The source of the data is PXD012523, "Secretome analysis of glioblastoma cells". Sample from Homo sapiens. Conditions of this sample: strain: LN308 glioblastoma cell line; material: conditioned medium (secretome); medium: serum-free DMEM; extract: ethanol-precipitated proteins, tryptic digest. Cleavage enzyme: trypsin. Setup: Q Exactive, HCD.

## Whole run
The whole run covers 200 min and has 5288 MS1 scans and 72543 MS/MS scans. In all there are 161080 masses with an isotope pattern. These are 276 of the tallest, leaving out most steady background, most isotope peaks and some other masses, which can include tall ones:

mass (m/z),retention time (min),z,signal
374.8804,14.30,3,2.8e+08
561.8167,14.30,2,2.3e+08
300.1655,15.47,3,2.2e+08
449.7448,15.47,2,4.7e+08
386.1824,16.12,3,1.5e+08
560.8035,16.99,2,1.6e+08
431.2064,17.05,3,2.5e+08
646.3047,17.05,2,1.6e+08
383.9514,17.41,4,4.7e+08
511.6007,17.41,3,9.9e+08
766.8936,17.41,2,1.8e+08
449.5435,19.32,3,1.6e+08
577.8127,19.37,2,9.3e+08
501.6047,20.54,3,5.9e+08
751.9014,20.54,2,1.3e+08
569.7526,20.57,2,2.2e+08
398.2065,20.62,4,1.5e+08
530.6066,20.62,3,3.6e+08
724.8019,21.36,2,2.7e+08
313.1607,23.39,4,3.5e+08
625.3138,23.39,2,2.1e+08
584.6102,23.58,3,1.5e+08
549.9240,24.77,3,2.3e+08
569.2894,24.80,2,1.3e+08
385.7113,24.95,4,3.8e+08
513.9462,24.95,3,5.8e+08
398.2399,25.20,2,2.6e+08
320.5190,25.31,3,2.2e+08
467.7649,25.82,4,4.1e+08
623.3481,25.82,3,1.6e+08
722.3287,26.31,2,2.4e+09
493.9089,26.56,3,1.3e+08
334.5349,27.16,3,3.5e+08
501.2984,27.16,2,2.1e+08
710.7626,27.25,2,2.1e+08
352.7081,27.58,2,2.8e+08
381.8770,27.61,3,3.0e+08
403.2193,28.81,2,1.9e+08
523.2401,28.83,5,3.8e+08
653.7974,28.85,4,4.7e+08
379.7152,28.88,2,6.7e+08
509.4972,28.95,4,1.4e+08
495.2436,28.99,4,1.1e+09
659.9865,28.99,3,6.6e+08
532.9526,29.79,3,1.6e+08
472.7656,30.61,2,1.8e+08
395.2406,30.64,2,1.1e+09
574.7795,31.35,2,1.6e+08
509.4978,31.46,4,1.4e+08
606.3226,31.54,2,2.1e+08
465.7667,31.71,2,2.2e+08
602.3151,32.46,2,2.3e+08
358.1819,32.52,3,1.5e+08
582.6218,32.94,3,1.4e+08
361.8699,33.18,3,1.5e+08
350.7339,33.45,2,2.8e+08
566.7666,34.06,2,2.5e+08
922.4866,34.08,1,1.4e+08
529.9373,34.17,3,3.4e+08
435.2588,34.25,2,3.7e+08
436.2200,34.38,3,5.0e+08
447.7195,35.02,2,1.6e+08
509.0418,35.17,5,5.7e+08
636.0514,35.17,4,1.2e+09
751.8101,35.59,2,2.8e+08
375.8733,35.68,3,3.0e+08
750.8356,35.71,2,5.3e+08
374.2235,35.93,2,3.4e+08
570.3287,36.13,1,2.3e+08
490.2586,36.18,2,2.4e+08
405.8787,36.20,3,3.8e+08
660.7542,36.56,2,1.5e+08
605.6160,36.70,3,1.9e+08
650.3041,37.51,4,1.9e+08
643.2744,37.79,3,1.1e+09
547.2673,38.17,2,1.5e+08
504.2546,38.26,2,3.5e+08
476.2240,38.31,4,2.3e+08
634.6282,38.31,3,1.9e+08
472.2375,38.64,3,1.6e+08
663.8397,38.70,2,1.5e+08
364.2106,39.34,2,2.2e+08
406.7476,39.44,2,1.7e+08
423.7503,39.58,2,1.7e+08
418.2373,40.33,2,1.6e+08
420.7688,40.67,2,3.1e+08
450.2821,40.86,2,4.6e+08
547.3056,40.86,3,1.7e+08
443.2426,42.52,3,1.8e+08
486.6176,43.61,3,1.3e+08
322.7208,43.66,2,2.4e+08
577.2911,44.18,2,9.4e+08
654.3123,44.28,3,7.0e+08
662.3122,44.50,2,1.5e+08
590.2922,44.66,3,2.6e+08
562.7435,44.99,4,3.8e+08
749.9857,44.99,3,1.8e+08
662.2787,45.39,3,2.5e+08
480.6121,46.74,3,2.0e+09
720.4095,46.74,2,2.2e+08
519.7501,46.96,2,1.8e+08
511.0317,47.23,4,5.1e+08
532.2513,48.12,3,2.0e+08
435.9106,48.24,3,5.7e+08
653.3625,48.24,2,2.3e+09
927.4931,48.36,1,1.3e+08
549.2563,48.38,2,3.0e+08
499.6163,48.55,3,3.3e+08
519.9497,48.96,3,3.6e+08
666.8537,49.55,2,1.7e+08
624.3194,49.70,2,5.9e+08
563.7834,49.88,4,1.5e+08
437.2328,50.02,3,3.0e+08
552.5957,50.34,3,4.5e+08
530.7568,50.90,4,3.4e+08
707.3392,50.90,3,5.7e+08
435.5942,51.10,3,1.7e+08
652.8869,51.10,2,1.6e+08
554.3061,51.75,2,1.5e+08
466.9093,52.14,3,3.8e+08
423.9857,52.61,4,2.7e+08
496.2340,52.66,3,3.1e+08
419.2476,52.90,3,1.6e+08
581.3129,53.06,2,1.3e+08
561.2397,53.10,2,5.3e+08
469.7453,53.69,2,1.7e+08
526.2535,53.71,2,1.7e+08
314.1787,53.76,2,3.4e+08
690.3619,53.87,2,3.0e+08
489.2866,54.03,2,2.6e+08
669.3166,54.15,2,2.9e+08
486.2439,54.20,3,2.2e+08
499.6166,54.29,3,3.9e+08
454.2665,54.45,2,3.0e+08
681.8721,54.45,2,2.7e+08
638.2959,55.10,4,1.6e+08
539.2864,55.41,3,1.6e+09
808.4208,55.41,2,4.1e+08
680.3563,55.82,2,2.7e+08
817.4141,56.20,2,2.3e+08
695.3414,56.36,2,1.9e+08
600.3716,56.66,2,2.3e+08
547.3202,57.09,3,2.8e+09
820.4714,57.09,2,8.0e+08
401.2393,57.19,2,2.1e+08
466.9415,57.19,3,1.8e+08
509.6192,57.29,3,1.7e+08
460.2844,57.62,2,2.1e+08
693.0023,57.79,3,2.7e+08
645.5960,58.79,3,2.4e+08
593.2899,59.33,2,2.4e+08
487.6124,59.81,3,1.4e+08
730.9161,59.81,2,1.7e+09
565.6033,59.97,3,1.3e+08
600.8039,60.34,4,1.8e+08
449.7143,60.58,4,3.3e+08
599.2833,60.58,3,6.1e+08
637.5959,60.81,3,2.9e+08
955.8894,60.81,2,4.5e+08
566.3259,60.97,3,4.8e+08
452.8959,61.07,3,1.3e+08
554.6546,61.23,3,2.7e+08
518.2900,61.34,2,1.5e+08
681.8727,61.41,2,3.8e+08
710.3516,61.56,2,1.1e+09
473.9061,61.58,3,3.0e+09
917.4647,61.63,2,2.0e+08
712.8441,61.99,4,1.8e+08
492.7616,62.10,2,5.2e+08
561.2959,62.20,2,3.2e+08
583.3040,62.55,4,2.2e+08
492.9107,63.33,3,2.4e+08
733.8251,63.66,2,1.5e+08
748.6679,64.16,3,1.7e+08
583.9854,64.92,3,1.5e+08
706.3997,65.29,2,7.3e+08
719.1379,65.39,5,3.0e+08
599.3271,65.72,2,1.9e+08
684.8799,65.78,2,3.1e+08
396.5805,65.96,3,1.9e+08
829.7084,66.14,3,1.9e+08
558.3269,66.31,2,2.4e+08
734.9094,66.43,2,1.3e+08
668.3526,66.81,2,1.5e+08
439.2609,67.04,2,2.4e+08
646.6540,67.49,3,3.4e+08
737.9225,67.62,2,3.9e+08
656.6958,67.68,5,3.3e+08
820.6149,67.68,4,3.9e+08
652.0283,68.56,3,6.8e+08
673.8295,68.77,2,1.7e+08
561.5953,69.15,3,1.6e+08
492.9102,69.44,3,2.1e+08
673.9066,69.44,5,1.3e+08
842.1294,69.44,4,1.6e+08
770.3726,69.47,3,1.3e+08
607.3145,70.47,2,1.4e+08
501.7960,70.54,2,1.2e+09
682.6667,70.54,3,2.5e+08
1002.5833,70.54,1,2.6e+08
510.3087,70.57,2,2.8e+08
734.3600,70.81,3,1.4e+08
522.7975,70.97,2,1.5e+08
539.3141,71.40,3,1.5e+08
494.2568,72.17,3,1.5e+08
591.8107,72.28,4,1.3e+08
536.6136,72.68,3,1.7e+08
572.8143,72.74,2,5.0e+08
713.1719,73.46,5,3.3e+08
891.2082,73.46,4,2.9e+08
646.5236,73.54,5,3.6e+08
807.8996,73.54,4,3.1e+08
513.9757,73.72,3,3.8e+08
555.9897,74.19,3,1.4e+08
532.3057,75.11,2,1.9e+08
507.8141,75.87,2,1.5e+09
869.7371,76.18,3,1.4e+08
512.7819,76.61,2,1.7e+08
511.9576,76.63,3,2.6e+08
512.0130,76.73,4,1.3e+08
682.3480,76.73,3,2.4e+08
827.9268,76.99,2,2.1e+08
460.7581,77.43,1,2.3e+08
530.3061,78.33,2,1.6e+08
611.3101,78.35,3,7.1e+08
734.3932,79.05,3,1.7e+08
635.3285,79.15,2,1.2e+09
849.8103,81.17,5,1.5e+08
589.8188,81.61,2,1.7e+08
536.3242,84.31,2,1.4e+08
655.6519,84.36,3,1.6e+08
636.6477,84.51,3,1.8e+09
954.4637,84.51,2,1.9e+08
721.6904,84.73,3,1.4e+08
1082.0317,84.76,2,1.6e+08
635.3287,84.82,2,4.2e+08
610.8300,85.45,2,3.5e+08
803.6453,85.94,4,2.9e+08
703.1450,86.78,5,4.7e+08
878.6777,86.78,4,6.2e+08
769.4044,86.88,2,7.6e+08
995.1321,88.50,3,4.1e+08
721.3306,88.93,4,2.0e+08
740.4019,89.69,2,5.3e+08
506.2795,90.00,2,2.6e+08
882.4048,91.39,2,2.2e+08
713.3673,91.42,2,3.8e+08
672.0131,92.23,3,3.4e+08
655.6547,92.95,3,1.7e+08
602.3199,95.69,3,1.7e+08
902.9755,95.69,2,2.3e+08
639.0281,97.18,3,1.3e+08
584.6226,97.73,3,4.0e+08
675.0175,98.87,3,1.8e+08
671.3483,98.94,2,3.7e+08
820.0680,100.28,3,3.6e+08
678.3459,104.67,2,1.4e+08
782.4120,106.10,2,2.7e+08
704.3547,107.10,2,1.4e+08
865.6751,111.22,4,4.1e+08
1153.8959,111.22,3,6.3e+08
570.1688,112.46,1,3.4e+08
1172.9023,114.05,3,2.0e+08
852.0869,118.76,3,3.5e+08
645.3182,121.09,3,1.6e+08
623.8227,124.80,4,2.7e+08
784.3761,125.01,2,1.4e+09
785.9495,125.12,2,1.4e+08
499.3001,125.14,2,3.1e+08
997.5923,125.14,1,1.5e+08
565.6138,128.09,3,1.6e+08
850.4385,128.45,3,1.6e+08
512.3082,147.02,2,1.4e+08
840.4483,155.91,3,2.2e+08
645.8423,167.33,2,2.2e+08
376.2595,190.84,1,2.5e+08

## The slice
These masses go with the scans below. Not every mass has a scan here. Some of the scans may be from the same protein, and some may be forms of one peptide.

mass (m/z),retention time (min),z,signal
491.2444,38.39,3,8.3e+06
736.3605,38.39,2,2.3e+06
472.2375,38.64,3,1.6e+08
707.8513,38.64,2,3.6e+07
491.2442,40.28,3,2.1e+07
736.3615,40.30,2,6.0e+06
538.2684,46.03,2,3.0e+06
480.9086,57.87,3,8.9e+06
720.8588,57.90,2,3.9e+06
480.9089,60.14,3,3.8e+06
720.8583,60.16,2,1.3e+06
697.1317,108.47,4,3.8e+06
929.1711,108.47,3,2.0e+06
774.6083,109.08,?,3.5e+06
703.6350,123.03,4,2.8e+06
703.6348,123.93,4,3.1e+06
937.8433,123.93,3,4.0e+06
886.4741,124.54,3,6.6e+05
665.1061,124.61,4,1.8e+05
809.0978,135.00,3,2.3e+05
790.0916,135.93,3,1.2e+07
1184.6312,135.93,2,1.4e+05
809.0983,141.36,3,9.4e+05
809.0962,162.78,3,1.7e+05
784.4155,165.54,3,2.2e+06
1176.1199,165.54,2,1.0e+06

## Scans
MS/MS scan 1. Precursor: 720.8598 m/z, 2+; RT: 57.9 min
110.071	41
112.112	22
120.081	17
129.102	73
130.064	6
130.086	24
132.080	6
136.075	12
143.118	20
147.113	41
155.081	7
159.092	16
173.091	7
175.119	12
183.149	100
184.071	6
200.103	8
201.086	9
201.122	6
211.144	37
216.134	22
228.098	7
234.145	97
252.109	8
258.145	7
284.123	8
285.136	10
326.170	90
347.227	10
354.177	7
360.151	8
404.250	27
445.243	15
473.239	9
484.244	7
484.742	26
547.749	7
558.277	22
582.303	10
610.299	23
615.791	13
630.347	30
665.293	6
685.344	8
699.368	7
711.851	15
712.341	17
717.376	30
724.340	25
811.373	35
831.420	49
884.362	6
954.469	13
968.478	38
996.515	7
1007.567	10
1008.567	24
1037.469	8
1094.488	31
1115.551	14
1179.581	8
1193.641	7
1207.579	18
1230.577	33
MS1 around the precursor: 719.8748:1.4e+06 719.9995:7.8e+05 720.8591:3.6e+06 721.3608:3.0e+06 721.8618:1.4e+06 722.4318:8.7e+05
Assignment: [Delta:H(2)C(2)]-ALDFHNSPEGISK, probability 75%; alternatively another sequence or form, probability 25%
Source protein: Collagen alpha-1(XI) chain (COL11A1, P12107), if the peptide is right
Interpreted peaks:
- 110.07: imm. H
- 120.08: imm. F
- 129.10: y1-H2O
- 130.09: y1-NH3
- 147.11: y1
- 183.15: a2
- 201.12: int(IS)
- 211.14: b2
- 216.13: y2-H2O
- 234.15: y2
- 252.11: int(HN)
- 258.15: int(GIS)
- 284.12: int(PEG)
- 285.14: int(FH)
- 326.17: b3
- 347.23: y3
- 404.25: y4
- 445.24: a4
- 473.24: b4
- 484.24: int(PEGIS)
- 484.74: y9(2+)
- 547.75: b10(2+)
- 558.28: y10(2+)
- 582.30: a5
- 610.30: b5
- 615.79: y11(2+)
- 630.35: y6
- 699.37: y7-H2O
- 711.85: p-H2O(2+)
- 712.34: p-NH3(2+)
- 717.38: y7
- 724.34: b6
- 811.37: b7
- 831.42: y8
- 968.48: y9
- 1037.47: b9
- 1094.49: b10
- 1115.55: y10
- 1179.58: a11
- 1207.58: b11
- 1230.58: y11

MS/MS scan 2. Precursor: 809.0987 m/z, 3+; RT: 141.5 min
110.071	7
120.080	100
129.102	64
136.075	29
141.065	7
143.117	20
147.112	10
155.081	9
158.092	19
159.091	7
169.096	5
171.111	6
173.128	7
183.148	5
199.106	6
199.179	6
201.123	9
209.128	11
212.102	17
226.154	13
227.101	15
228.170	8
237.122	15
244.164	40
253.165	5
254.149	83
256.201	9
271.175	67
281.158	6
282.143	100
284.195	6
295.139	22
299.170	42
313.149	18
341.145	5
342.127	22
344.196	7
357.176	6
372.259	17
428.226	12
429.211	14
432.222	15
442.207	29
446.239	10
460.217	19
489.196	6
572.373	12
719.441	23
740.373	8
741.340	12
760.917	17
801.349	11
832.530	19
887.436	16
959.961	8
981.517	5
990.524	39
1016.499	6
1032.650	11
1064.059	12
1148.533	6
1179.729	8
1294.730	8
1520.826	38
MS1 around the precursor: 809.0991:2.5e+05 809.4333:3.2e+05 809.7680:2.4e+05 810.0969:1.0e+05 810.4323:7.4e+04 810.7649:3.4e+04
Assignment: none found

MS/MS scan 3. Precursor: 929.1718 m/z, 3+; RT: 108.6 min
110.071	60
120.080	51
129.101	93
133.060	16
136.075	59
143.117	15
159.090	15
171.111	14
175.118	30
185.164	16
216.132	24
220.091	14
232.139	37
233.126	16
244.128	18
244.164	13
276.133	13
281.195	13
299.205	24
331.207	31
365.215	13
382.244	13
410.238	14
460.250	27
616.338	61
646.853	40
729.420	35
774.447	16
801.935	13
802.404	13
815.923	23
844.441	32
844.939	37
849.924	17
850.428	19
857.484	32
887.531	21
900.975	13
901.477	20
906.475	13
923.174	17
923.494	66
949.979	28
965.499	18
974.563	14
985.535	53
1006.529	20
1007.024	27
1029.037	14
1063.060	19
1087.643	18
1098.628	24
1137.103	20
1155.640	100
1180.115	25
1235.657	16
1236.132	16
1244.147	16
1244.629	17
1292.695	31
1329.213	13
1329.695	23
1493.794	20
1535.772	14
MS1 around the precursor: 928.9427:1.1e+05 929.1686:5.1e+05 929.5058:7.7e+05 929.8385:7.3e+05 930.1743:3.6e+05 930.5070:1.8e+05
Assignment: KGIQSFLLSIYNEHGIQQIGVEVGR, probability 99%
Source protein: Collagen alpha-1(XI) chain (COL11A1, P12107)
Interpreted peaks:
- 110.07: imm. H
- 120.08: imm. F
- 136.08: imm. Y
- 143.12: int(GI-CO)
- 171.11: int(GI)
- 175.12: y1
- 232.14: y2
- 281.20: b3-H2O
- 299.21: b3
- 331.21: y3
- 365.22: y7(2+)
- 410.24: b4-NH3
- 460.25: y4
- 616.34: y6
- 646.85: y12(2+)
- 729.42: y7
- 774.45: b7
- 815.92: b14(2+)
- 844.44: b15(2+)
- 844.94: b15(2+) isotope
- 849.92: y15(2+)
- 850.43: y15(2+) isotope
- 857.48: y8
- 887.53: b8
- 900.98: b16(2+)
- 901.48: b16(2+) isotope
- 906.48: y16(2+)
- 923.17: p-H2O(3+)
- 923.49: p-NH3(3+)
- 949.98: y17(2+)
- 974.56: b9
- 985.54: y9
- 1006.53: y18(2+)
- 1007.02: y18(2+) isotope
- 1029.04: b18(2+)
- 1063.06: y19(2+)
- 1087.64: b10
- 1098.63: y10
- 1155.64: y11
- 1180.12: y21(2+)
- 1244.15: y22(2+)
- 1292.70: y12
- 1329.21: y24(2+)
- 1493.79: b13
- 1535.77: y14

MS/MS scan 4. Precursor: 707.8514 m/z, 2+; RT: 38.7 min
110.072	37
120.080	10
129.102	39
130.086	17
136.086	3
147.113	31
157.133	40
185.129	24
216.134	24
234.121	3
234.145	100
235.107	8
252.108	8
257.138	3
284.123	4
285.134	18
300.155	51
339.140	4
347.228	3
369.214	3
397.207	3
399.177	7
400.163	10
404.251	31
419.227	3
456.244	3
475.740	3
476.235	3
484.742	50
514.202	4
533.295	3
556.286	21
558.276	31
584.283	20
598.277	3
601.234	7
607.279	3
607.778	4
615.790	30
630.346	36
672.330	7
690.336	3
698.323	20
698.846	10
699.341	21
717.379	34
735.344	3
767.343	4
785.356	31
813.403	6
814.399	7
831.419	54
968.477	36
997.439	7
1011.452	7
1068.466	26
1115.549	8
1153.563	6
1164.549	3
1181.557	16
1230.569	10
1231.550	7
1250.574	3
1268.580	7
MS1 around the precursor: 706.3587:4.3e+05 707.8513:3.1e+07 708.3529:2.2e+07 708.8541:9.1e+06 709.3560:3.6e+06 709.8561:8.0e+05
Assignment: ALDFHNSPEGISK, probability 99%
Source protein: Collagen alpha-1(XI) chain (COL11A1, P12107)
Interpreted peaks:
- 110.07: imm. H
- 120.08: imm. F
- 129.10: y1-H2O
- 130.09: y1-NH3
- 147.11: y1
- 157.13: a2
- 185.13: b2
- 216.13: y2-H2O
- 234.15: y2
- 252.11: int(HN)
- 257.14: int(FH-CO)
- 284.12: int(PEG)
- 285.13: int(FH)
- 300.16: b3
- 339.14: int(HNS)
- 347.23: y3
- 397.21: int(PEGI)
- 399.18: int(FHN)
- 400.16: int(DFH)
- 404.25: y4
- 475.74: y9-H2O(2+)
- 476.24: y9-NH3(2+)
- 484.74: y9(2+)
- 514.20: int(DFHN)
- 533.30: y5
- 556.29: a5
- 558.28: y10(2+)
- 584.28: b5
- 607.28: y11-NH3(2+)
- 607.78: y11-NH3(2+) isotope
- 615.79: y11(2+)
- 630.35: y6
- 672.33: y12(2+)
- 698.32: b6
- 698.85: p-H2O(2+)
- 699.34: p-NH3(2+)
- 717.38: y7
- 767.34: b7-H2O
- 785.36: b7
- 813.40: y8-H2O
- 814.40: y8-NH3
- 831.42: y8
- 968.48: y9
- 1011.45: b9
- 1068.47: b10
- 1115.55: y10
- 1153.56: a11
- 1181.56: b11
- 1230.57: y11
- 1250.57: b12-H2O
- 1268.58: b12

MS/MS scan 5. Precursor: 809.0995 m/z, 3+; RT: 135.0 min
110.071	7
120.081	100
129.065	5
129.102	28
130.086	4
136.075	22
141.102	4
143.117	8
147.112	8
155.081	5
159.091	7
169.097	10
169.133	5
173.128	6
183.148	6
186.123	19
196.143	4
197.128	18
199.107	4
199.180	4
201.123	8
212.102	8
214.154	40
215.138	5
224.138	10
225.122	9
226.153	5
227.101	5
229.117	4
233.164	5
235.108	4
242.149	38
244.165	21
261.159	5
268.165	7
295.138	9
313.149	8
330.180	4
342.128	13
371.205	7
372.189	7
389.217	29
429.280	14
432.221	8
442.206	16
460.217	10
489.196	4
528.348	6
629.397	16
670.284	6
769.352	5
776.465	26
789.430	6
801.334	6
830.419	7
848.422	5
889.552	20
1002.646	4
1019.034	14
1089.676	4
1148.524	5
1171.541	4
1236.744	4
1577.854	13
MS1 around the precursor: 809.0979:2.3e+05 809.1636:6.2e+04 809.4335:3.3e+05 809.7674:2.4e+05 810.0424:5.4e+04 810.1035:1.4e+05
Assignment: QLFPGGTFPEDFSILFTVK[Carbamidomethyl]PK, probability 90%
Source protein: Collagen alpha-1(XI) chain (COL11A1, P12107)
Interpreted peaks:
- 120.08: imm. F
- 129.10: y1-H2O
- 130.09: y1-NH3
- 147.11: y1
- 155.08: int(PG)
- 173.13: int(SI-CO)
- 199.11: int(PE-CO)
- 201.12: int(SI)
- 212.10: int(PGG)
- 214.15: a2
- 224.14: b2-H2O
- 225.12: b2-NH3
- 226.15: y2-H2O
- 227.10: int(PE)
- 233.16: int(LF-CO)
- 235.11: int(FS)
- 242.15: b2
- 244.17: y2
- 261.16: int(LF)
- 313.15: int(PGGT)
- 342.13: int(PED)
- 371.21: b3-H2O
- 372.19: b3-NH3
- 389.22: b3
- 429.28: y3
- 460.22: int(PGGTF)
- 489.20: int(FPED)
- 528.35: y4
- 629.40: y5
- 776.47: y6
- 789.43: y13(2+)
- 830.42: b8-H2O
- 848.42: b8
- 889.55: y7
- 1019.03: y18(2+)
- 1171.54: b11-H2O
- 1577.85: y13

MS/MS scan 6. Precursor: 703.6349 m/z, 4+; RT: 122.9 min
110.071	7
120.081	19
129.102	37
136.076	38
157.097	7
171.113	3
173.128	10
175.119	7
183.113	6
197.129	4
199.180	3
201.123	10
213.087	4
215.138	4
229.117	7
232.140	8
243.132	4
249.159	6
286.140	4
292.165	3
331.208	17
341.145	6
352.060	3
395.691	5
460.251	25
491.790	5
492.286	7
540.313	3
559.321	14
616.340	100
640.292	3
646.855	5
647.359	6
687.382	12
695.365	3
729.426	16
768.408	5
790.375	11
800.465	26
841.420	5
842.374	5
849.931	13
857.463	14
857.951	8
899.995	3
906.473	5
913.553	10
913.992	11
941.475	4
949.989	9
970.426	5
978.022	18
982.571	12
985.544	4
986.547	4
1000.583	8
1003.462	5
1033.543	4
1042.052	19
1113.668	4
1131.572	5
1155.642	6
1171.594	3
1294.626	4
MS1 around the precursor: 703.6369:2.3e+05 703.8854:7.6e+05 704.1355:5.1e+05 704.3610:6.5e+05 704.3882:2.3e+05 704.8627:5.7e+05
Assignment: no reliable match

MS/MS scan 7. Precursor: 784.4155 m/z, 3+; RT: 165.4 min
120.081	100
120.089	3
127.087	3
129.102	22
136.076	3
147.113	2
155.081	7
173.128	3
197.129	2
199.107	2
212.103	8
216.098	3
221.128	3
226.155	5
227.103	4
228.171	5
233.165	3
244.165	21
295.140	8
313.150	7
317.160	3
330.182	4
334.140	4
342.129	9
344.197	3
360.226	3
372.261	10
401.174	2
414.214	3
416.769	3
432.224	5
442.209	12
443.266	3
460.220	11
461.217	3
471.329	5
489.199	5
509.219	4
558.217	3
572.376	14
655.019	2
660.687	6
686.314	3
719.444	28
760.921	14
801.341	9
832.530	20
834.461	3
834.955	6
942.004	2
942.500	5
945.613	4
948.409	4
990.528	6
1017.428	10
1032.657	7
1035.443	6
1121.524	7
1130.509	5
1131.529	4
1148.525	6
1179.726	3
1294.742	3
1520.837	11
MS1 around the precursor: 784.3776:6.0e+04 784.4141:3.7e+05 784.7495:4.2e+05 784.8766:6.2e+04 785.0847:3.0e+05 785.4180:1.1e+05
Assignment: [Gln->pyro-Glu]-QLFPGGTFPEDFSILFTVKPK, probability 99%
Source protein: Collagen alpha-1(XI) chain (COL11A1, P12107)
Interpreted peaks:
- 120.08: imm. F
- 127.09: int(PG-CO)
- 129.10: y1-H2O
- 147.11: y1
- 155.08: int(PG)
- 197.13: a2
- 199.11: int(PE-CO)
- 212.10: int(PGG)
- 216.10: int(GGT)
- 226.16: y2-H2O
- 227.10: int(PE)
- 228.17: int(VK)
- 244.17: y2
- 313.15: int(PGGT)
- 342.13: int(PED)
- 344.20: a3
- 360.23: y6(2+)
- 372.26: y3
- 416.77: y7(2+)
- 460.22: int(PGGTF)
- 471.33: y4
- 489.20: int(FPED)
- 572.38: y5
- 660.69: y18(3+)
- 719.44: y6
- 760.92: y13(2+)
- 832.53: y7
- 834.46: y14(2+)
- 834.96: y14(2+) isotope
- 942.00: y17(2+)
- 942.50: y17(2+) isotope
- 945.61: y8
- 990.53: y18(2+)
- 1294.74: y11
- 1520.84: y13

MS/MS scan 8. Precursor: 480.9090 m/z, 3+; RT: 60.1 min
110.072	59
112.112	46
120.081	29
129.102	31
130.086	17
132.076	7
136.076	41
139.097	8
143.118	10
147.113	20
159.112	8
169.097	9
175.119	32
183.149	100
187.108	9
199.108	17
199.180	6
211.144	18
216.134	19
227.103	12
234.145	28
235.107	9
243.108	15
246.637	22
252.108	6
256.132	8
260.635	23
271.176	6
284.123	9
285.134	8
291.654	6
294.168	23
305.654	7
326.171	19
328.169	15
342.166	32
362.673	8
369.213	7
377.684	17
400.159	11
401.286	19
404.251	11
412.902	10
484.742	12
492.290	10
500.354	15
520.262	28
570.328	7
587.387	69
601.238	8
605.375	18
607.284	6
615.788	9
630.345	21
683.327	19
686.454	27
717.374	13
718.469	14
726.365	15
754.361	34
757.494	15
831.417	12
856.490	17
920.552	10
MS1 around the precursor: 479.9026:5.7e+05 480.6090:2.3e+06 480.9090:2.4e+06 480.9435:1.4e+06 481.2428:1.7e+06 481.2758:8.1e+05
Relative to scan 4, the neutral mass is about 26.02 Da heavier. The peaks in common include scan 4's y1, y2, y4, y6, y7, y8, y9(2+) and y11(2+). Shifted by that mass: that scan's b2 to 211.14, b3 to 326.17.
Assignment: [Delta:H(2)C(2)]-ALDFHNSPEGISK, probability 85%; alternatively another sequence or form, probability 15%
Source protein: Collagen alpha-1(XI) chain (COL11A1, P12107)
Interpreted peaks:
- 110.07: imm. H
- 120.08: imm. F
- 129.10: y1-H2O
- 130.09: y1-NH3
- 147.11: y1
- 183.15: a2
- 211.14: b2
- 216.13: y2-H2O
- 234.15: y2
- 284.12: int(PEG)
- 305.65: b5(2+)
- 326.17: b3
- 362.67: b6(2+)
- 400.16: int(DFH)
- 404.25: y4
- 484.74: y9(2+)
- 607.28: y11-NH3(2+)
- 615.79: y11(2+)
- 630.35: y6
- 717.37: y7
- 831.42: y8

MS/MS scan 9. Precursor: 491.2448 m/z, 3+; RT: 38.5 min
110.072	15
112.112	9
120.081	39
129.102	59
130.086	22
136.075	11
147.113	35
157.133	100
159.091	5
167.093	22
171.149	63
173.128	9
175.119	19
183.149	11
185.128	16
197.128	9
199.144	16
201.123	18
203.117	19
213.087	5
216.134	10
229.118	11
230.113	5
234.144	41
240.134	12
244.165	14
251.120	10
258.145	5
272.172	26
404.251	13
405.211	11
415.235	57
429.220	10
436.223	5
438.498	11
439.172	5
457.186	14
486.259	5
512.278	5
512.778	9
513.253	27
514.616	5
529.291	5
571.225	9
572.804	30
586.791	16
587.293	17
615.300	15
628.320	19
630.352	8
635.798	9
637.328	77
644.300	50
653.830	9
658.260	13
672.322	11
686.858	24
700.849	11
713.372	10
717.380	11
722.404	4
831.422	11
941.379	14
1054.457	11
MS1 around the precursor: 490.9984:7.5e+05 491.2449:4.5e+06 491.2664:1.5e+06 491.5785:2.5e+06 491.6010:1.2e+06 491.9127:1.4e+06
Compared with scan 4, this peptide measures about 57.02 Da heavier. Recurring here: that scan's b2, y1, y2, y4, y6, y7 and y8. Shifted by that mass, divided by the ion's charge: that scan's y9(2+) to 513.25, y10(2+) to 586.79, y11(2+) to 644.30, y12(2+) to 700.85.
Assignment: ALDFH[Carbamidomethyl]NSPEGISK, probability 90%
Source protein: Collagen alpha-1(XI) chain (COL11A1, P12107)
Interpreted peaks:
- 110.07: imm. H
- 120.08: imm. F
- 129.10: y1-H2O
- 130.09: y1-NH3
- 147.11: y1
- 157.13: a2
- 185.13: b2
- 216.13: y2-H2O
- 234.14: y2
- 258.15: y5-H2O(2+)
- 404.25: y4
- 429.22: b4-H2O
- 457.19: int(DFH[Carbamidomethyl])
- 513.25: y9(2+)
- 571.23: int(DFH[Carbamidomethyl]N)
- 586.79: y10(2+)
- 587.29: y10(2+) isotope
- 630.35: y6
- 635.80: y11-NH3(2+)
- 644.30: y11(2+)
- 700.85: y12(2+)
- 717.38: y7
- 831.42: y8

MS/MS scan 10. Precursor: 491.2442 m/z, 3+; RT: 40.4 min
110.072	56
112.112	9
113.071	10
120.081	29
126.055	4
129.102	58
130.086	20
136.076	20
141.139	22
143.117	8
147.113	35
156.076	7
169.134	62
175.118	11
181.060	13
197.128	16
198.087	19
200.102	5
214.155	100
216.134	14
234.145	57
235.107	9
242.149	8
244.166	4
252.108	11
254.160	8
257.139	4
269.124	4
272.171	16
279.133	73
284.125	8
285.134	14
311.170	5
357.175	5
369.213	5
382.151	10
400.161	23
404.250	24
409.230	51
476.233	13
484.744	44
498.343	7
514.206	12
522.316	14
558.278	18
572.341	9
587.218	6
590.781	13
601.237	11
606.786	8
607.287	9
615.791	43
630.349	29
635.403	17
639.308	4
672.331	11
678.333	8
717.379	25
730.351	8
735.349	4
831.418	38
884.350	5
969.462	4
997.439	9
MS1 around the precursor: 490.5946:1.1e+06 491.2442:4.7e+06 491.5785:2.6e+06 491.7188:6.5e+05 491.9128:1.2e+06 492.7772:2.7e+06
The same precursor as scan 9, but 2 min later. A modification may sit on another residue here, which would move the fragments between the two sites. The peaks in common include scan 9's y1, y2, y4, y6, y7 and y8.
Assignment: [Carbamidomethyl]-ALDFHNSPEGISK, probability 85%; alternatively another sequence or form, probability 15%
Source protein: Collagen alpha-1(XI) chain (COL11A1, P12107)
Interpreted peaks:
- 110.07: imm. H
- 120.08: imm. F
- 129.10: y1-H2O
- 130.09: y1-NH3
- 147.11: y1
- 214.16: a2
- 216.13: y2-H2O
- 234.15: y2
- 242.15: b2
- 252.11: int(HN)
- 257.14: int(FH-CO)
- 284.13: int(PEG)
- 285.13: int(FH)
- 357.18: b3
- 400.16: int(DFH)
- 404.25: y4
- 476.23: y9-NH3(2+)
- 484.74: y9(2+)
- 514.21: int(DFHN)
- 558.28: y10(2+)
- 606.79: y11-H2O(2+)
- 607.29: y11-H2O(2+) isotope
- 615.79: y11(2+)
- 630.35: y6
- 672.33: y12(2+)
- 717.38: y7
- 831.42: y8

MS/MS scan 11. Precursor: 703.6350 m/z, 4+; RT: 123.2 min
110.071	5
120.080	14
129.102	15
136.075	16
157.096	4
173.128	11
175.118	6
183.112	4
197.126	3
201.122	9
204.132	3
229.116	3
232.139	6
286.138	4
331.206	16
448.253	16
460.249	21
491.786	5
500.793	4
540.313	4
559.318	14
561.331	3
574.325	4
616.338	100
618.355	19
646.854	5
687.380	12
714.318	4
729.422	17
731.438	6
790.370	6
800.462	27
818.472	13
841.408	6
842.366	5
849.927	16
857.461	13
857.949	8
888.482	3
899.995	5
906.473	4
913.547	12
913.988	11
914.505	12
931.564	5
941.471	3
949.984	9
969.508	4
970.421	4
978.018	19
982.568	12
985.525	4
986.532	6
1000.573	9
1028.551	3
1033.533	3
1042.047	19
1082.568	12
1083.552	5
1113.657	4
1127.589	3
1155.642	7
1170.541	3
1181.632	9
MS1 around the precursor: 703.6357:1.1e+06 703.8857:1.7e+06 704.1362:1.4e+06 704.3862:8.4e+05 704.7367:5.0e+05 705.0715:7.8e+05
Assignment: unknown

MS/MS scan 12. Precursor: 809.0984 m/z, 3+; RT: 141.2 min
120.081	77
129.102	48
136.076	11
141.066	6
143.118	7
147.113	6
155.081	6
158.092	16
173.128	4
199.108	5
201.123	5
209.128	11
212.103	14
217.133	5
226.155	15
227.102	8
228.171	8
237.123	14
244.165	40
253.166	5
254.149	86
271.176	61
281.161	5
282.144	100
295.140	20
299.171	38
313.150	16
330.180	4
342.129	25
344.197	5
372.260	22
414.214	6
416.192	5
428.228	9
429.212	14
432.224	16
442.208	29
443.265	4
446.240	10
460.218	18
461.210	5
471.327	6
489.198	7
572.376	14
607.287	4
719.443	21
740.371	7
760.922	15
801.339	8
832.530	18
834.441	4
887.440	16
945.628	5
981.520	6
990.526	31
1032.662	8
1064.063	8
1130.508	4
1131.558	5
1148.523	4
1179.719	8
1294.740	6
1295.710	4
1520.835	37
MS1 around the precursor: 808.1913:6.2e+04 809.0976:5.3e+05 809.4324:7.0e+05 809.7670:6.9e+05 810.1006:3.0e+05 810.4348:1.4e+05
Assignment: no reliable match

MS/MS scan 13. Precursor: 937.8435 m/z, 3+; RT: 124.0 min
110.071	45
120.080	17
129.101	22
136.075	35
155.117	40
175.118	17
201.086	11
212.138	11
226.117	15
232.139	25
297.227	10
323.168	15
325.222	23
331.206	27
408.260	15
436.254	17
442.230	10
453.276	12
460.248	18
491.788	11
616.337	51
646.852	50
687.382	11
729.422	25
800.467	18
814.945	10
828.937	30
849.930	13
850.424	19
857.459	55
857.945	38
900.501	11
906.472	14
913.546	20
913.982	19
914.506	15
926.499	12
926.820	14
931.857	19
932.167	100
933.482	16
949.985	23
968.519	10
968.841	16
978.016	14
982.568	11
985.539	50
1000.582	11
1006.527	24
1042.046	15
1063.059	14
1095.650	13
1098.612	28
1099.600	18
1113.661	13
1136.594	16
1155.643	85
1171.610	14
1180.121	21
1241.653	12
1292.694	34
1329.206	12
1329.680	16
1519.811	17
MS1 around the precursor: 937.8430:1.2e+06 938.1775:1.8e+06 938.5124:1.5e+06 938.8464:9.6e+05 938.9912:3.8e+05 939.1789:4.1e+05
Against scan 3, this peptide measures about 26.02 Da heavier. Recurring here: scan 3's y12(2+), y15(2+), y16(2+), y17(2+), y18(2+), y19(2+), y21(2+) and y24(2+). Moved by the same mass: scan 3's b3 to 325.22, b7 to 800.47, b8 to 913.55, b9 to 1000.58, b10 to 1113.66.
Assignment: [Delta:H(2)C(2)]-KGIQSFLLSIYNEHGIQQIGVEVGR, probability 90%
Source protein: Collagen alpha-1(XI) chain (COL11A1, P12107)
Interpreted peaks:
- 110.07: imm. H
- 120.08: imm. F
- 136.08: imm. Y
- 155.12: b1
- 175.12: y1
- 212.14: b2
- 232.14: y2
- 297.23: a3
- 325.22: b3
- 331.21: y3
- 436.25: b4-NH3
- 453.28: b4
- 460.25: y4
- 491.79: b9-H2O(2+)
- 616.34: y6
- 646.85: y12(2+)
- 687.38: b6
- 729.42: y7
- 800.47: b7
- 828.94: b14(2+)
- 849.93: y15(2+)
- 850.42: y15(2+) isotope
- 857.46: b15(2+)
- 906.47: y16(2+)
- 913.55: b8
- 913.98: b16(2+)
- 932.17: p-NH3(3+)
- 949.99: y17(2+)
- 968.52: y9-NH3
- 978.02: b17(2+)
- 982.57: b9-H2O
- 985.54: y9
- 1000.58: b9
- 1006.53: y18(2+)
- 1042.05: b18(2+)
- 1063.06: y19(2+)
- 1095.65: b10-H2O
- 1098.61: y10
- 1113.66: b10
- 1136.59: y20(2+)
- 1155.64: y11
- 1171.61: y21-NH3(2+)
- 1180.12: y21(2+)
- 1292.69: y12
- 1329.21: y24(2+)
- 1519.81: b13

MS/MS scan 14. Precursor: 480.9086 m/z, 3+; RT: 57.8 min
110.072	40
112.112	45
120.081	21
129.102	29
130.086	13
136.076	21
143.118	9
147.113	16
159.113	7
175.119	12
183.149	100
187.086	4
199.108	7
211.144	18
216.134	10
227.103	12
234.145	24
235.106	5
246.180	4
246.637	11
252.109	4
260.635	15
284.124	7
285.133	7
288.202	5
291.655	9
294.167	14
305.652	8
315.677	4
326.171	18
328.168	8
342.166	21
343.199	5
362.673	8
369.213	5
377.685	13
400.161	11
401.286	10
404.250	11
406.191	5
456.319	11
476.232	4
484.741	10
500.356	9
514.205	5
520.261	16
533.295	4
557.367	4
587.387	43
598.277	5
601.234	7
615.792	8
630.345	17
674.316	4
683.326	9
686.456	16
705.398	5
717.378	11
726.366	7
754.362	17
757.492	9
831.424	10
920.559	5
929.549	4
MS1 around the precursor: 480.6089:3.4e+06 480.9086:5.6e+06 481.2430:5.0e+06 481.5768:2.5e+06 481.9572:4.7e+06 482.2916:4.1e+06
Same precursor as scan 8, but 2 min earlier. Shared peaks include scan 8's y1, y2, y4, y6, y7, y8, y9(2+) and y11(2+).
Assignment: [Delta:H(2)C(2)]-ALDFHNSPEGISK, probability 85%; alternatively another sequence or form, probability 15%
Source protein: Collagen alpha-1(XI) chain (COL11A1, P12107)
Interpreted peaks:
- 110.07: imm. H
- 120.08: imm. F
- 129.10: y1-H2O
- 130.09: y1-NH3
- 147.11: y1
- 183.15: a2
- 199.11: int(PE-CO)
- 211.14: b2
- 216.13: y2-H2O
- 227.10: int(PE)
- 234.15: y2
- 252.11: int(HN)
- 284.12: int(PEG)
- 285.13: int(FH)
- 305.65: b5(2+)
- 315.68: y6(2+)
- 326.17: b3
- 362.67: b6(2+)
- 400.16: int(DFH)
- 404.25: y4
- 406.19: b7(2+)
- 476.23: y9-NH3(2+)
- 484.74: y9(2+)
- 514.21: int(DFHN)
- 533.30: y5
- 615.79: y11(2+)
- 630.35: y6
- 717.38: y7
- 831.42: y8

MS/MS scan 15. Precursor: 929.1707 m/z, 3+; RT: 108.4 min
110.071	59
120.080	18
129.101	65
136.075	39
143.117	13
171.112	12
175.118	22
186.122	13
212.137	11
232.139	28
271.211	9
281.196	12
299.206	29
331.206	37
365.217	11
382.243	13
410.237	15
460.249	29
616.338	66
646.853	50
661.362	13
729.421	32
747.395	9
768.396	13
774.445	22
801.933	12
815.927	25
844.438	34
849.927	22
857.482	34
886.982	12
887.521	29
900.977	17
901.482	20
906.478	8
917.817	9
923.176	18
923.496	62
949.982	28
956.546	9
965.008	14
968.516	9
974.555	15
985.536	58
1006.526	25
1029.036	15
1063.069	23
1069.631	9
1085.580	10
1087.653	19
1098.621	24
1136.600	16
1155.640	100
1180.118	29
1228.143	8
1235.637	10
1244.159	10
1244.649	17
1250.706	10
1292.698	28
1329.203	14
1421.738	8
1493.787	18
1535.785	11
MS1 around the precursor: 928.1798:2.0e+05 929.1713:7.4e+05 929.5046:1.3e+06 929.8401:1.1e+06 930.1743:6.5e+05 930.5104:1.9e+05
Same precursor as scan 3 and at about the same time. Recurring here: that scan's y12(2+), y14, y15(2+), y17(2+), y18(2+), y19(2+), y21(2+) and y24(2+).
Assignment: KGIQSFLLSIYNEHGIQQIGVEVGR, probability 99%
Source protein: Collagen alpha-1(XI) chain (COL11A1, P12107)
Interpreted peaks:
- 110.07: imm. H
- 120.08: imm. F
- 136.08: imm. Y
- 143.12: int(GI-CO)
- 171.11: int(GI)
- 175.12: y1
- 186.12: b2
- 232.14: y2
- 271.21: a3
- 281.20: b3-H2O
- 299.21: b3
- 331.21: y3
- 365.22: y7(2+)
- 410.24: b4-NH3
- 460.25: y4
- 616.34: y6
- 646.85: y12(2+)
- 661.36: b6
- 729.42: y7
- 747.40: b13(2+)
- 768.40: y14(2+)
- 774.45: b7
- 815.93: b14(2+)
- 844.44: b15(2+)
- 849.93: y15(2+)
- 857.48: y8
- 887.52: b8
- 900.98: b16(2+)
- 901.48: b16(2+) isotope
- 923.50: p-NH3(3+)
- 949.98: y17(2+)
- 956.55: b9-H2O
- 965.01: b17(2+)
- 968.52: y9-NH3
- 974.56: b9
- 985.54: y9
- 1006.53: y18(2+)
- 1029.04: b18(2+)
- 1063.07: y19(2+)
- 1069.63: b10-H2O
- 1085.58: b19(2+)
- 1087.65: b10
- 1098.62: y10
- 1136.60: y20(2+)
- 1155.64: y11
- 1180.12: y21(2+)
- 1228.14: b22(2+)
- 1235.64: y22-NH3(2+)
- 1250.71: b11
- 1292.70: y12
- 1329.20: y24(2+)
- 1421.74: y13
- 1493.79: b13
- 1535.79: y14

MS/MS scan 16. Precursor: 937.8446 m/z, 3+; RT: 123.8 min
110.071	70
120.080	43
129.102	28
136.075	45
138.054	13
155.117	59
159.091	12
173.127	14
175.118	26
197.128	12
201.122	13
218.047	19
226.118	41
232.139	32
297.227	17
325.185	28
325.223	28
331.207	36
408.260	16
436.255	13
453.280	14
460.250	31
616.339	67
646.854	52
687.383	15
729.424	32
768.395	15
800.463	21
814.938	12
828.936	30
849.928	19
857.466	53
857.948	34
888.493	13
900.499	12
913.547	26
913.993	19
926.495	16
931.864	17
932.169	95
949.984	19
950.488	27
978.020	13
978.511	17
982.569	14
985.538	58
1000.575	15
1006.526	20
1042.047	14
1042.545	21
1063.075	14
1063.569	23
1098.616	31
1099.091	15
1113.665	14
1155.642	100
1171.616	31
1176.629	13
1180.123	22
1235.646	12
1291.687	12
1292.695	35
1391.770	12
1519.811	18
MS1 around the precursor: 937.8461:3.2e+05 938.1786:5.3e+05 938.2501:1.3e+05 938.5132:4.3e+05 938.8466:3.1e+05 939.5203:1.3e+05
Same precursor as scan 13 and at about the same time. Shared peaks include that scan's y11, y12, y12(2+), y15(2+), y17(2+), y18(2+), y19(2+) and y21(2+).
Assignment: [Delta:H(2)C(2)]-KGIQSFLLSIYNEHGIQQIGVEVGR, probability 75%; alternatively another sequence or form, probability 25%
Source protein: Collagen alpha-1(XI) chain (COL11A1, P12107), if the peptide is right
Interpreted peaks:
- 110.07: imm. H
- 120.08: imm. F
- 136.08: imm. Y
- 155.12: b1
- 173.13: int(LS-CO)
- 175.12: y1
- 201.12: int(LS)
- 232.14: y2
- 297.23: a3
- 325.22: b3
- 331.21: y3
- 436.26: b4-NH3
- 453.28: b4
- 460.25: y4
- 616.34: y6
- 646.85: y12(2+)
- 687.38: b6
- 729.42: y7
- 768.40: y14(2+)
- 800.46: b7
- 828.94: b14(2+)
- 849.93: y15(2+)
- 913.55: b8
- 913.99: b16(2+)
- 932.17: p-NH3(3+)
- 949.98: y17(2+)
- 950.49: y17(2+) isotope
- 978.02: b17(2+)
- 982.57: b9-H2O
- 985.54: y9
- 1000.58: b9
- 1006.53: y18(2+)
- 1042.05: b18(2+)
- 1042.55: b18(2+) isotope
- 1063.08: y19(2+)
- 1063.57: y19(2+) isotope
- 1098.62: y10
- 1113.67: b10
- 1155.64: y11
- 1171.62: y21-NH3(2+)
- 1176.63: b21(2+)
- 1180.12: y21(2+)
- 1235.65: y22-NH3(2+)
- 1291.69: y23-H2O(2+)
- 1292.70: y12
- 1519.81: b13

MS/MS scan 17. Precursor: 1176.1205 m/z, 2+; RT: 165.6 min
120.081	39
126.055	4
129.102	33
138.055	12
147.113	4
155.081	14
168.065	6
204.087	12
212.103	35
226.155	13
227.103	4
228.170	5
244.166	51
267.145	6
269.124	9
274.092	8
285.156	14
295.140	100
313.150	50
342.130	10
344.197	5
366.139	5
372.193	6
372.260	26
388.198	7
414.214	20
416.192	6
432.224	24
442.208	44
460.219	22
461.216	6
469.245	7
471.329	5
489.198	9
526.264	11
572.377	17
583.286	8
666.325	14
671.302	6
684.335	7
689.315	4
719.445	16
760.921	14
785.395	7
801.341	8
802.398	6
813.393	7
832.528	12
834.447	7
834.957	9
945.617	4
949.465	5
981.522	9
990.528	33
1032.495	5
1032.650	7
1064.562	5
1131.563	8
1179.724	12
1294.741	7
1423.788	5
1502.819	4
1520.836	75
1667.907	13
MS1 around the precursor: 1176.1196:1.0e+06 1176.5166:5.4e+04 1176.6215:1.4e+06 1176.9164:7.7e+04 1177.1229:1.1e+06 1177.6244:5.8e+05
The same neutral mass as scan 7, in a different charge state and at about the same time. Shared peaks include scan 7's y5, y6, y7, y8, y11, y13, y13(2+) and y18(2+).
Assignment: [Gln->pyro-Glu]-QLFPGGTFPEDFSILFTVKPK, probability 99%
Source protein: Collagen alpha-1(XI) chain (COL11A1, P12107)
Interpreted peaks:
- 120.08: imm. F
- 129.10: y1-H2O
- 147.11: y1
- 155.08: int(PG)
- 212.10: int(PGG)
- 226.16: y2-H2O
- 227.10: int(PE)
- 228.17: int(VK)
- 244.17: y2
- 313.15: int(PGGT)
- 342.13: int(PED)
- 344.20: a3
- 372.19: b3
- 372.26: y3
- 460.22: int(PGGTF)
- 469.25: b4
- 471.33: y4
- 489.20: int(FPED)
- 526.26: b5
- 572.38: y5
- 583.29: b6
- 666.33: b7-H2O
- 684.34: b7
- 689.32: int(PEDFSI)
- 719.45: y6
- 760.92: y13(2+)
- 813.39: b8-H2O
- 832.53: y7
- 945.62: y8
- 981.52: y18-H2O(2+)
- 990.53: y18(2+)
- 1032.65: y9
- 1179.72: y10
- 1294.74: y11
- 1423.79: y12
- 1502.82: y13-H2O
- 1520.84: y13
- 1667.91: y14

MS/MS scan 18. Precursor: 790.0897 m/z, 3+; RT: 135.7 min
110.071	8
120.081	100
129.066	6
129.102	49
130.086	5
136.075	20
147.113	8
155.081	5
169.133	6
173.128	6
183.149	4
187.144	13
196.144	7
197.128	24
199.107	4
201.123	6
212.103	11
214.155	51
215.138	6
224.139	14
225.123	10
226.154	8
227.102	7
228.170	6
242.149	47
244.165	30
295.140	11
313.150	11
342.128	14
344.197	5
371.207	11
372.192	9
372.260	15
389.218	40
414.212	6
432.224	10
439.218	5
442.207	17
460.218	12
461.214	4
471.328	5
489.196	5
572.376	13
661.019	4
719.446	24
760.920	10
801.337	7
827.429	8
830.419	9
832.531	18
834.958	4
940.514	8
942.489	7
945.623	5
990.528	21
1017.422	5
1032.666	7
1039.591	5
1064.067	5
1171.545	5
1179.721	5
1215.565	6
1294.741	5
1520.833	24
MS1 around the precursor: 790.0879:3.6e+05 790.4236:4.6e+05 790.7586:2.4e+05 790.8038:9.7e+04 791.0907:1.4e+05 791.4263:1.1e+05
Against scan 5, the neutral mass is about 57.03 Da lighter. Recurring here: scan 5's b2, b3, y1 and y2. Shifted by that mass: scan 5's y3 to 372.26, y4 to 471.33, y5 to 572.38, y6 to 719.45, y7 to 832.53.
Assignment: QLFPGGTFPEDFSILFTVKPK, probability 99%
Source protein: Collagen alpha-1(XI) chain (COL11A1, P12107)
Interpreted peaks:
- 120.08: imm. F
- 129.10: y1-H2O
- 130.09: y1-NH3
- 147.11: y1
- 155.08: int(PG)
- 173.13: int(SI-CO)
- 199.11: int(PE-CO)
- 201.12: int(SI)
- 212.10: int(PGG)
- 214.16: a2
- 224.14: b2-H2O
- 225.12: b2-NH3
- 226.15: y2-H2O
- 227.10: int(PE)
- 228.17: int(VK)
- 242.15: b2
- 244.17: y2
- 313.15: int(PGGT)
- 342.13: int(PED)
- 371.21: b3-H2O
- 372.19: b3-NH3
- 372.26: y3
- 389.22: b3
- 460.22: int(PGGTF)
- 471.33: y4
- 489.20: int(FPED)
- 572.38: y5
- 719.45: y6
- 760.92: y13(2+)
- 830.42: b8-H2O
- 832.53: y7
- 990.53: y18(2+)
- 1064.07: y19(2+)
- 1171.55: b11-H2O
- 1179.72: y10
- 1294.74: y11
- 1520.83: y13
Probably co-isolated: VNHLYSDLSDALVIFQLYEK/3 at m/z 789.75, with y3 439.22, y6 827.43, y7 940.51, b11 1215.57

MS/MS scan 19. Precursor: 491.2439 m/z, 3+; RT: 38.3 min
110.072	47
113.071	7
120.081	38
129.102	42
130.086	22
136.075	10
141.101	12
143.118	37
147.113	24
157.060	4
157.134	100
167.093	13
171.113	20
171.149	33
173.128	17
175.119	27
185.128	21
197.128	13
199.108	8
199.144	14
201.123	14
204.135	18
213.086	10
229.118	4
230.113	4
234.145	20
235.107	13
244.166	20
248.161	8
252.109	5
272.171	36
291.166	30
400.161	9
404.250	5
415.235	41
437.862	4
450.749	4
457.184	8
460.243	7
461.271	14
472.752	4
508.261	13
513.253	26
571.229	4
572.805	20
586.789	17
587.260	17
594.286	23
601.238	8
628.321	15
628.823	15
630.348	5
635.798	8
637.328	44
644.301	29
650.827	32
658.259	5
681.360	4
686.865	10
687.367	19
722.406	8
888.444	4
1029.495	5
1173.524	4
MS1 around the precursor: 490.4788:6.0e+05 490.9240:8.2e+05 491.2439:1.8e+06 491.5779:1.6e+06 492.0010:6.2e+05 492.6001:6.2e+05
Assignment: ALDFHNSPE[Carbamidomethyl]GISK, probability 40%; alternatively another sequence or form, probability 60%
Source protein: Collagen alpha-1(XI) chain (COL11A1, P12107), if the peptide is right
Interpreted peaks:
- 110.07: imm. H
- 120.08: imm. F
- 129.10: y1-H2O
- 130.09: y1-NH3
- 147.11: y1
- 157.13: a2
- 185.13: b2
- 234.15: y2
- 400.16: int(DFH)
- 404.25: y4
- 513.25: y9(2+)
- 586.79: y10(2+)
- 644.30: y11(2+)
- 687.37: y6
- 888.44: y8

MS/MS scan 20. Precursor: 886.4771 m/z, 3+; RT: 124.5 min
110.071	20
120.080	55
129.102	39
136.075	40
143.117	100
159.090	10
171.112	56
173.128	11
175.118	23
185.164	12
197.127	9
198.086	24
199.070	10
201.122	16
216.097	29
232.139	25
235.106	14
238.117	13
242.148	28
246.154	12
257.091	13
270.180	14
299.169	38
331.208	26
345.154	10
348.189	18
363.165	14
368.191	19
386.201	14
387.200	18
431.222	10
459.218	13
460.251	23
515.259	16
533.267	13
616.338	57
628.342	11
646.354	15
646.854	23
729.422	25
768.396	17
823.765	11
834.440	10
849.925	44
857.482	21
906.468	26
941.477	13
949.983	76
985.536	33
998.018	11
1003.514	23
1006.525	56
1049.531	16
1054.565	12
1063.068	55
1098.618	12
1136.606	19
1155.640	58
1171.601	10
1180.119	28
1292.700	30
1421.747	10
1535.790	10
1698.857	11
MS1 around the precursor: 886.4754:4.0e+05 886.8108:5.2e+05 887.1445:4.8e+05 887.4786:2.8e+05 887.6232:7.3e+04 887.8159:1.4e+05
Against scan 15, the neutral mass is about 128.08 Da lighter. The peaks in common include scan 15's y14, y14(2+), y15(2+), y17(2+), y18(2+), y19(2+), y20(2+) and y21(2+). Shifted by that mass: that scan's b7 to 646.35 (b6 here).
Assignment: GIQSFLLSIYNEHGIQQIGVEVGR, probability 99%
Source protein: Collagen alpha-1(XI) chain (COL11A1, P12107)
Interpreted peaks:
- 110.07: imm. H
- 120.08: imm. F
- 136.08: imm. Y
- 143.12: a2
- 171.11: b2
- 173.13: int(LS-CO)
- 175.12: y1
- 198.09: int(QS-H2O)
- 201.12: int(LS)
- 216.10: int(QS)
- 232.14: y2
- 235.11: int(SF)
- 242.15: int(IQ)
- 270.18: int(IGV)
- 299.17: b3
- 331.21: y3
- 345.15: int(QSF-H2O)
- 348.19: int(SFL)
- 363.17: int(QSF)
- 368.19: b4-H2O
- 386.20: b4
- 460.25: y4
- 515.26: b5-H2O
- 533.27: b5
- 616.34: y6
- 628.34: b6-H2O
- 646.35: b6
- 646.85: y12(2+)
- 729.42: y7
- 768.40: y14(2+)
- 849.93: y15(2+)
- 857.48: y8
- 906.47: y16(2+)
- 941.48: y17-NH3(2+)
- 949.98: y17(2+)
- 985.54: y9
- 998.02: y18-NH3(2+)
- 1006.53: y18(2+)
- 1063.07: y19(2+)
- 1098.62: y10
- 1136.61: y20(2+)
- 1155.64: y11
- 1171.60: y21-NH3(2+)
- 1180.12: y21(2+)
- 1292.70: y12
- 1421.75: y13
- 1535.79: y14
- 1698.86: y15

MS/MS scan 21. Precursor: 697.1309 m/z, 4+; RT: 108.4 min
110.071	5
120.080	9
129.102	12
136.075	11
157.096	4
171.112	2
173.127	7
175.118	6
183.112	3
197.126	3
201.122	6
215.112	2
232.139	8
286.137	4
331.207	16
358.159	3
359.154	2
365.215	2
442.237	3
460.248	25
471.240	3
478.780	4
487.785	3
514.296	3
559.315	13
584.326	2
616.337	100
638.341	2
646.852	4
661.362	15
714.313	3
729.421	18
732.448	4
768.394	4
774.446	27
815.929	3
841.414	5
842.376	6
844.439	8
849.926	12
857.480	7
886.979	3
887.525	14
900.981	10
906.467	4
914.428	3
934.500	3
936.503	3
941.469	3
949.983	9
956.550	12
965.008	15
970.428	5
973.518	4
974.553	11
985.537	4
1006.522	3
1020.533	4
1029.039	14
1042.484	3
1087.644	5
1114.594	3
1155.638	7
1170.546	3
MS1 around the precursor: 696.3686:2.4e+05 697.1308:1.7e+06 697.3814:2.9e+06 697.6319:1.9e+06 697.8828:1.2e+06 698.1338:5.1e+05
The same neutral mass as scan 3, in a different charge state and at about the same time. Recurring here: that scan's y8, y9, y11, y12(2+), y15(2+), y16(2+), y17(2+) and y18(2+).
Assignment: KGIQSFLLSIYNEHGIQQIGVEVGR, probability 99%
Source protein: Collagen alpha-1(XI) chain (COL11A1, P12107)
Interpreted peaks:
- 110.07: imm. H
- 120.08: imm. F
- 129.10: int(GV-CO)
- 136.08: imm. Y
- 157.10: int(GV)
- 171.11: int(GI)
- 173.13: int(LS-CO)
- 175.12: y1
- 183.11: int(LS-H2O)
- 201.12: int(LS)
- 215.11: y2-NH3
- 232.14: y2
- 286.14: int(GVE)
- 331.21: y3
- 365.22: y7(2+)
- 442.24: y4-H2O
- 460.25: y4
- 478.78: b9-H2O(2+)
- 487.79: b9(2+)
- 514.30: b5
- 559.32: y5
- 616.34: y6
- 638.34: y12-NH3(2+)
- 646.85: y12(2+)
- 661.36: b6
- 729.42: y7
- 768.39: y14(2+)
- 774.45: b7
- 815.93: b14(2+)
- 841.41: y15-NH3(2+)
- 844.44: b15(2+)
- 849.93: y15(2+)
- 857.48: y8
- 887.53: b8
- 900.98: b16(2+)
- 906.47: y16(2+)
- 941.47: y17-NH3(2+)
- 949.98: y17(2+)
- 956.55: b9-H2O
- 965.01: b17(2+)
- 974.55: b9
- 985.54: y9
- 1006.52: y18(2+)
- 1020.53: b18-NH3(2+)
- 1029.04: b18(2+)
- 1087.64: b10
- 1155.64: y11

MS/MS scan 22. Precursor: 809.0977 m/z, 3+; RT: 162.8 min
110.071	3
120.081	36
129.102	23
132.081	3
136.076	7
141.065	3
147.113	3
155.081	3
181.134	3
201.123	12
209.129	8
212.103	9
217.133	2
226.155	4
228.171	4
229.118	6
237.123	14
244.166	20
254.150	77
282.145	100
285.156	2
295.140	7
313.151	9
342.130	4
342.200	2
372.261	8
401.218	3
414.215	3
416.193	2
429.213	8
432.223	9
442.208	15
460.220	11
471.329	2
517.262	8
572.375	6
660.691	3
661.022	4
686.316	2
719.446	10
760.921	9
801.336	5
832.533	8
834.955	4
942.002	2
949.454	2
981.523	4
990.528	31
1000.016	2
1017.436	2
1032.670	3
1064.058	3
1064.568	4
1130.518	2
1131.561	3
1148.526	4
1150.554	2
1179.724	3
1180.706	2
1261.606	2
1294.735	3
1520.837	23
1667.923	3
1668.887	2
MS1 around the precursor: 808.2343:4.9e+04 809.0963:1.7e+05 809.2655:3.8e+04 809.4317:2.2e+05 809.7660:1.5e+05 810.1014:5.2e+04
Assignment: unidentified

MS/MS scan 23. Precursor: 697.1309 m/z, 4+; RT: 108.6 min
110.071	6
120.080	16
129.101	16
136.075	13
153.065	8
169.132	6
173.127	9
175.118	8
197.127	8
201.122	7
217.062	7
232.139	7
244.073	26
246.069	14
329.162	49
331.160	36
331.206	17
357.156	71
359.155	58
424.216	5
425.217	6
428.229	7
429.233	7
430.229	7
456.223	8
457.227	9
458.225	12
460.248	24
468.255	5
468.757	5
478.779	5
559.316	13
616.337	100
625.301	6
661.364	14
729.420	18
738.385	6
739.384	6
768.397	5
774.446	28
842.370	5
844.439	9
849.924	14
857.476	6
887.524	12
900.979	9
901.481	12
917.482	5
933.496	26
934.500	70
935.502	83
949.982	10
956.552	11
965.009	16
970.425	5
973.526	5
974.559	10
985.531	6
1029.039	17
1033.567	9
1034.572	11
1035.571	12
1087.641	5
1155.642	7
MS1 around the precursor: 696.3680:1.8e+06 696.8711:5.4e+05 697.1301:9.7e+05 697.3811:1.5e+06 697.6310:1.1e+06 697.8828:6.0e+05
The same precursor as scan 21 and at about the same time. The peaks in common include scan 21's y6, y7, y8, y9, y11, y14(2+), y15(2+) and y17(2+).
Assignment: KGIQSFLLSIYNEHGIQQIGVEVGR, probability 99%
Source protein: Collagen alpha-1(XI) chain (COL11A1, P12107)
Interpreted peaks:
- 110.07: imm. H
- 120.08: imm. F
- 136.08: imm. Y
- 175.12: y1
- 232.14: y2
- 331.21: y3
- 460.25: y4
- 478.78: b9-H2O(2+)
- 559.32: y5
- 616.34: y6
- 661.36: b6
- 729.42: y7
- 768.40: y14(2+)
- 774.45: b7
- 844.44: b15(2+)
- 849.92: y15(2+)
- 857.48: y8
- 887.52: b8
- 900.98: b16(2+)
- 901.48: b16(2+) isotope
- 949.98: y17(2+)
- 956.55: b9-H2O
- 965.01: b17(2+)
- 974.56: b9
- 985.53: y9
- 1029.04: b18(2+)
- 1087.64: b10
- 1155.64: y11

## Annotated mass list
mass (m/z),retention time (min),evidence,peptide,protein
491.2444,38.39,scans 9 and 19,ALDFH[Carbamidomethyl]NSPEGISK,COL11A1
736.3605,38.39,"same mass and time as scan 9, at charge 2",ALDFH[Carbamidomethyl]NSPEGISK,COL11A1
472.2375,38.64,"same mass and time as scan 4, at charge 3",ALDFHNSPEGISK,COL11A1
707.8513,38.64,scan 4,ALDFHNSPEGISK,COL11A1
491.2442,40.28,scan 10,[Carbamidomethyl]-ALDFHNSPEGISK,COL11A1
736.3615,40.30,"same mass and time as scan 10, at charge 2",[Carbamidomethyl]-ALDFHNSPEGISK,COL11A1
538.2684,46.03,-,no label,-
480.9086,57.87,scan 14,[Delta:H(2)C(2)]-ALDFHNSPEGISK,COL11A1
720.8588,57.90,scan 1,[Delta:H(2)C(2)]-ALDFHNSPEGISK (uncertain),"COL11A1, if the peptide is right"
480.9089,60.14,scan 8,[Delta:H(2)C(2)]-ALDFHNSPEGISK,COL11A1
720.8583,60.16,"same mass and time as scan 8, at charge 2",[Delta:H(2)C(2)]-ALDFHNSPEGISK,COL11A1
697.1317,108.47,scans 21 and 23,KGIQSFLLSIYNEHGIQQIGVEVGR,COL11A1
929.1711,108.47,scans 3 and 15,KGIQSFLLSIYNEHGIQQIGVEVGR,COL11A1
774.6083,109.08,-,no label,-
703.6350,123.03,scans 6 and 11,no label,-
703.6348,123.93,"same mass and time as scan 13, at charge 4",[Delta:H(2)C(2)]-KGIQSFLLSIYNEHGIQQIGVEVGR,COL11A1
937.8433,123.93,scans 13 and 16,[Delta:H(2)C(2)]-KGIQSFLLSIYNEHGIQQIGVEVGR,COL11A1
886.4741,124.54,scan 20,GIQSFLLSIYNEHGIQQIGVEVGR,COL11A1
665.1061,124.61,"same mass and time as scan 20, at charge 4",GIQSFLLSIYNEHGIQQIGVEVGR,COL11A1
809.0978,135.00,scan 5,QLFPGGTFPEDFSILFTVK[Carbamidomethyl]PK,COL11A1
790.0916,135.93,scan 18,QLFPGGTFPEDFSILFTVKPK,COL11A1
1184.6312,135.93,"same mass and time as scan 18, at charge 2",QLFPGGTFPEDFSILFTVKPK,COL11A1
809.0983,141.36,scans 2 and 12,no label,-
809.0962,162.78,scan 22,no label,-
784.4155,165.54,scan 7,[Gln->pyro-Glu]-QLFPGGTFPEDFSILFTVKPK,COL11A1
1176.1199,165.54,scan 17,[Gln->pyro-Glu]-QLFPGGTFPEDFSILFTVKPK,COL11A1

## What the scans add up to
- Scans 3, 4, 5, 7, 8, 9, 10, 13, 14, 15, 17, 18, 20, 21 and 23: 4 peptides of Collagen alpha-1(XI) chain (COL11A1, P12107). These scans cover residues 44-56 and 88-133 of its 1806 residues. Scans 1, 16 and 19 may belong here too.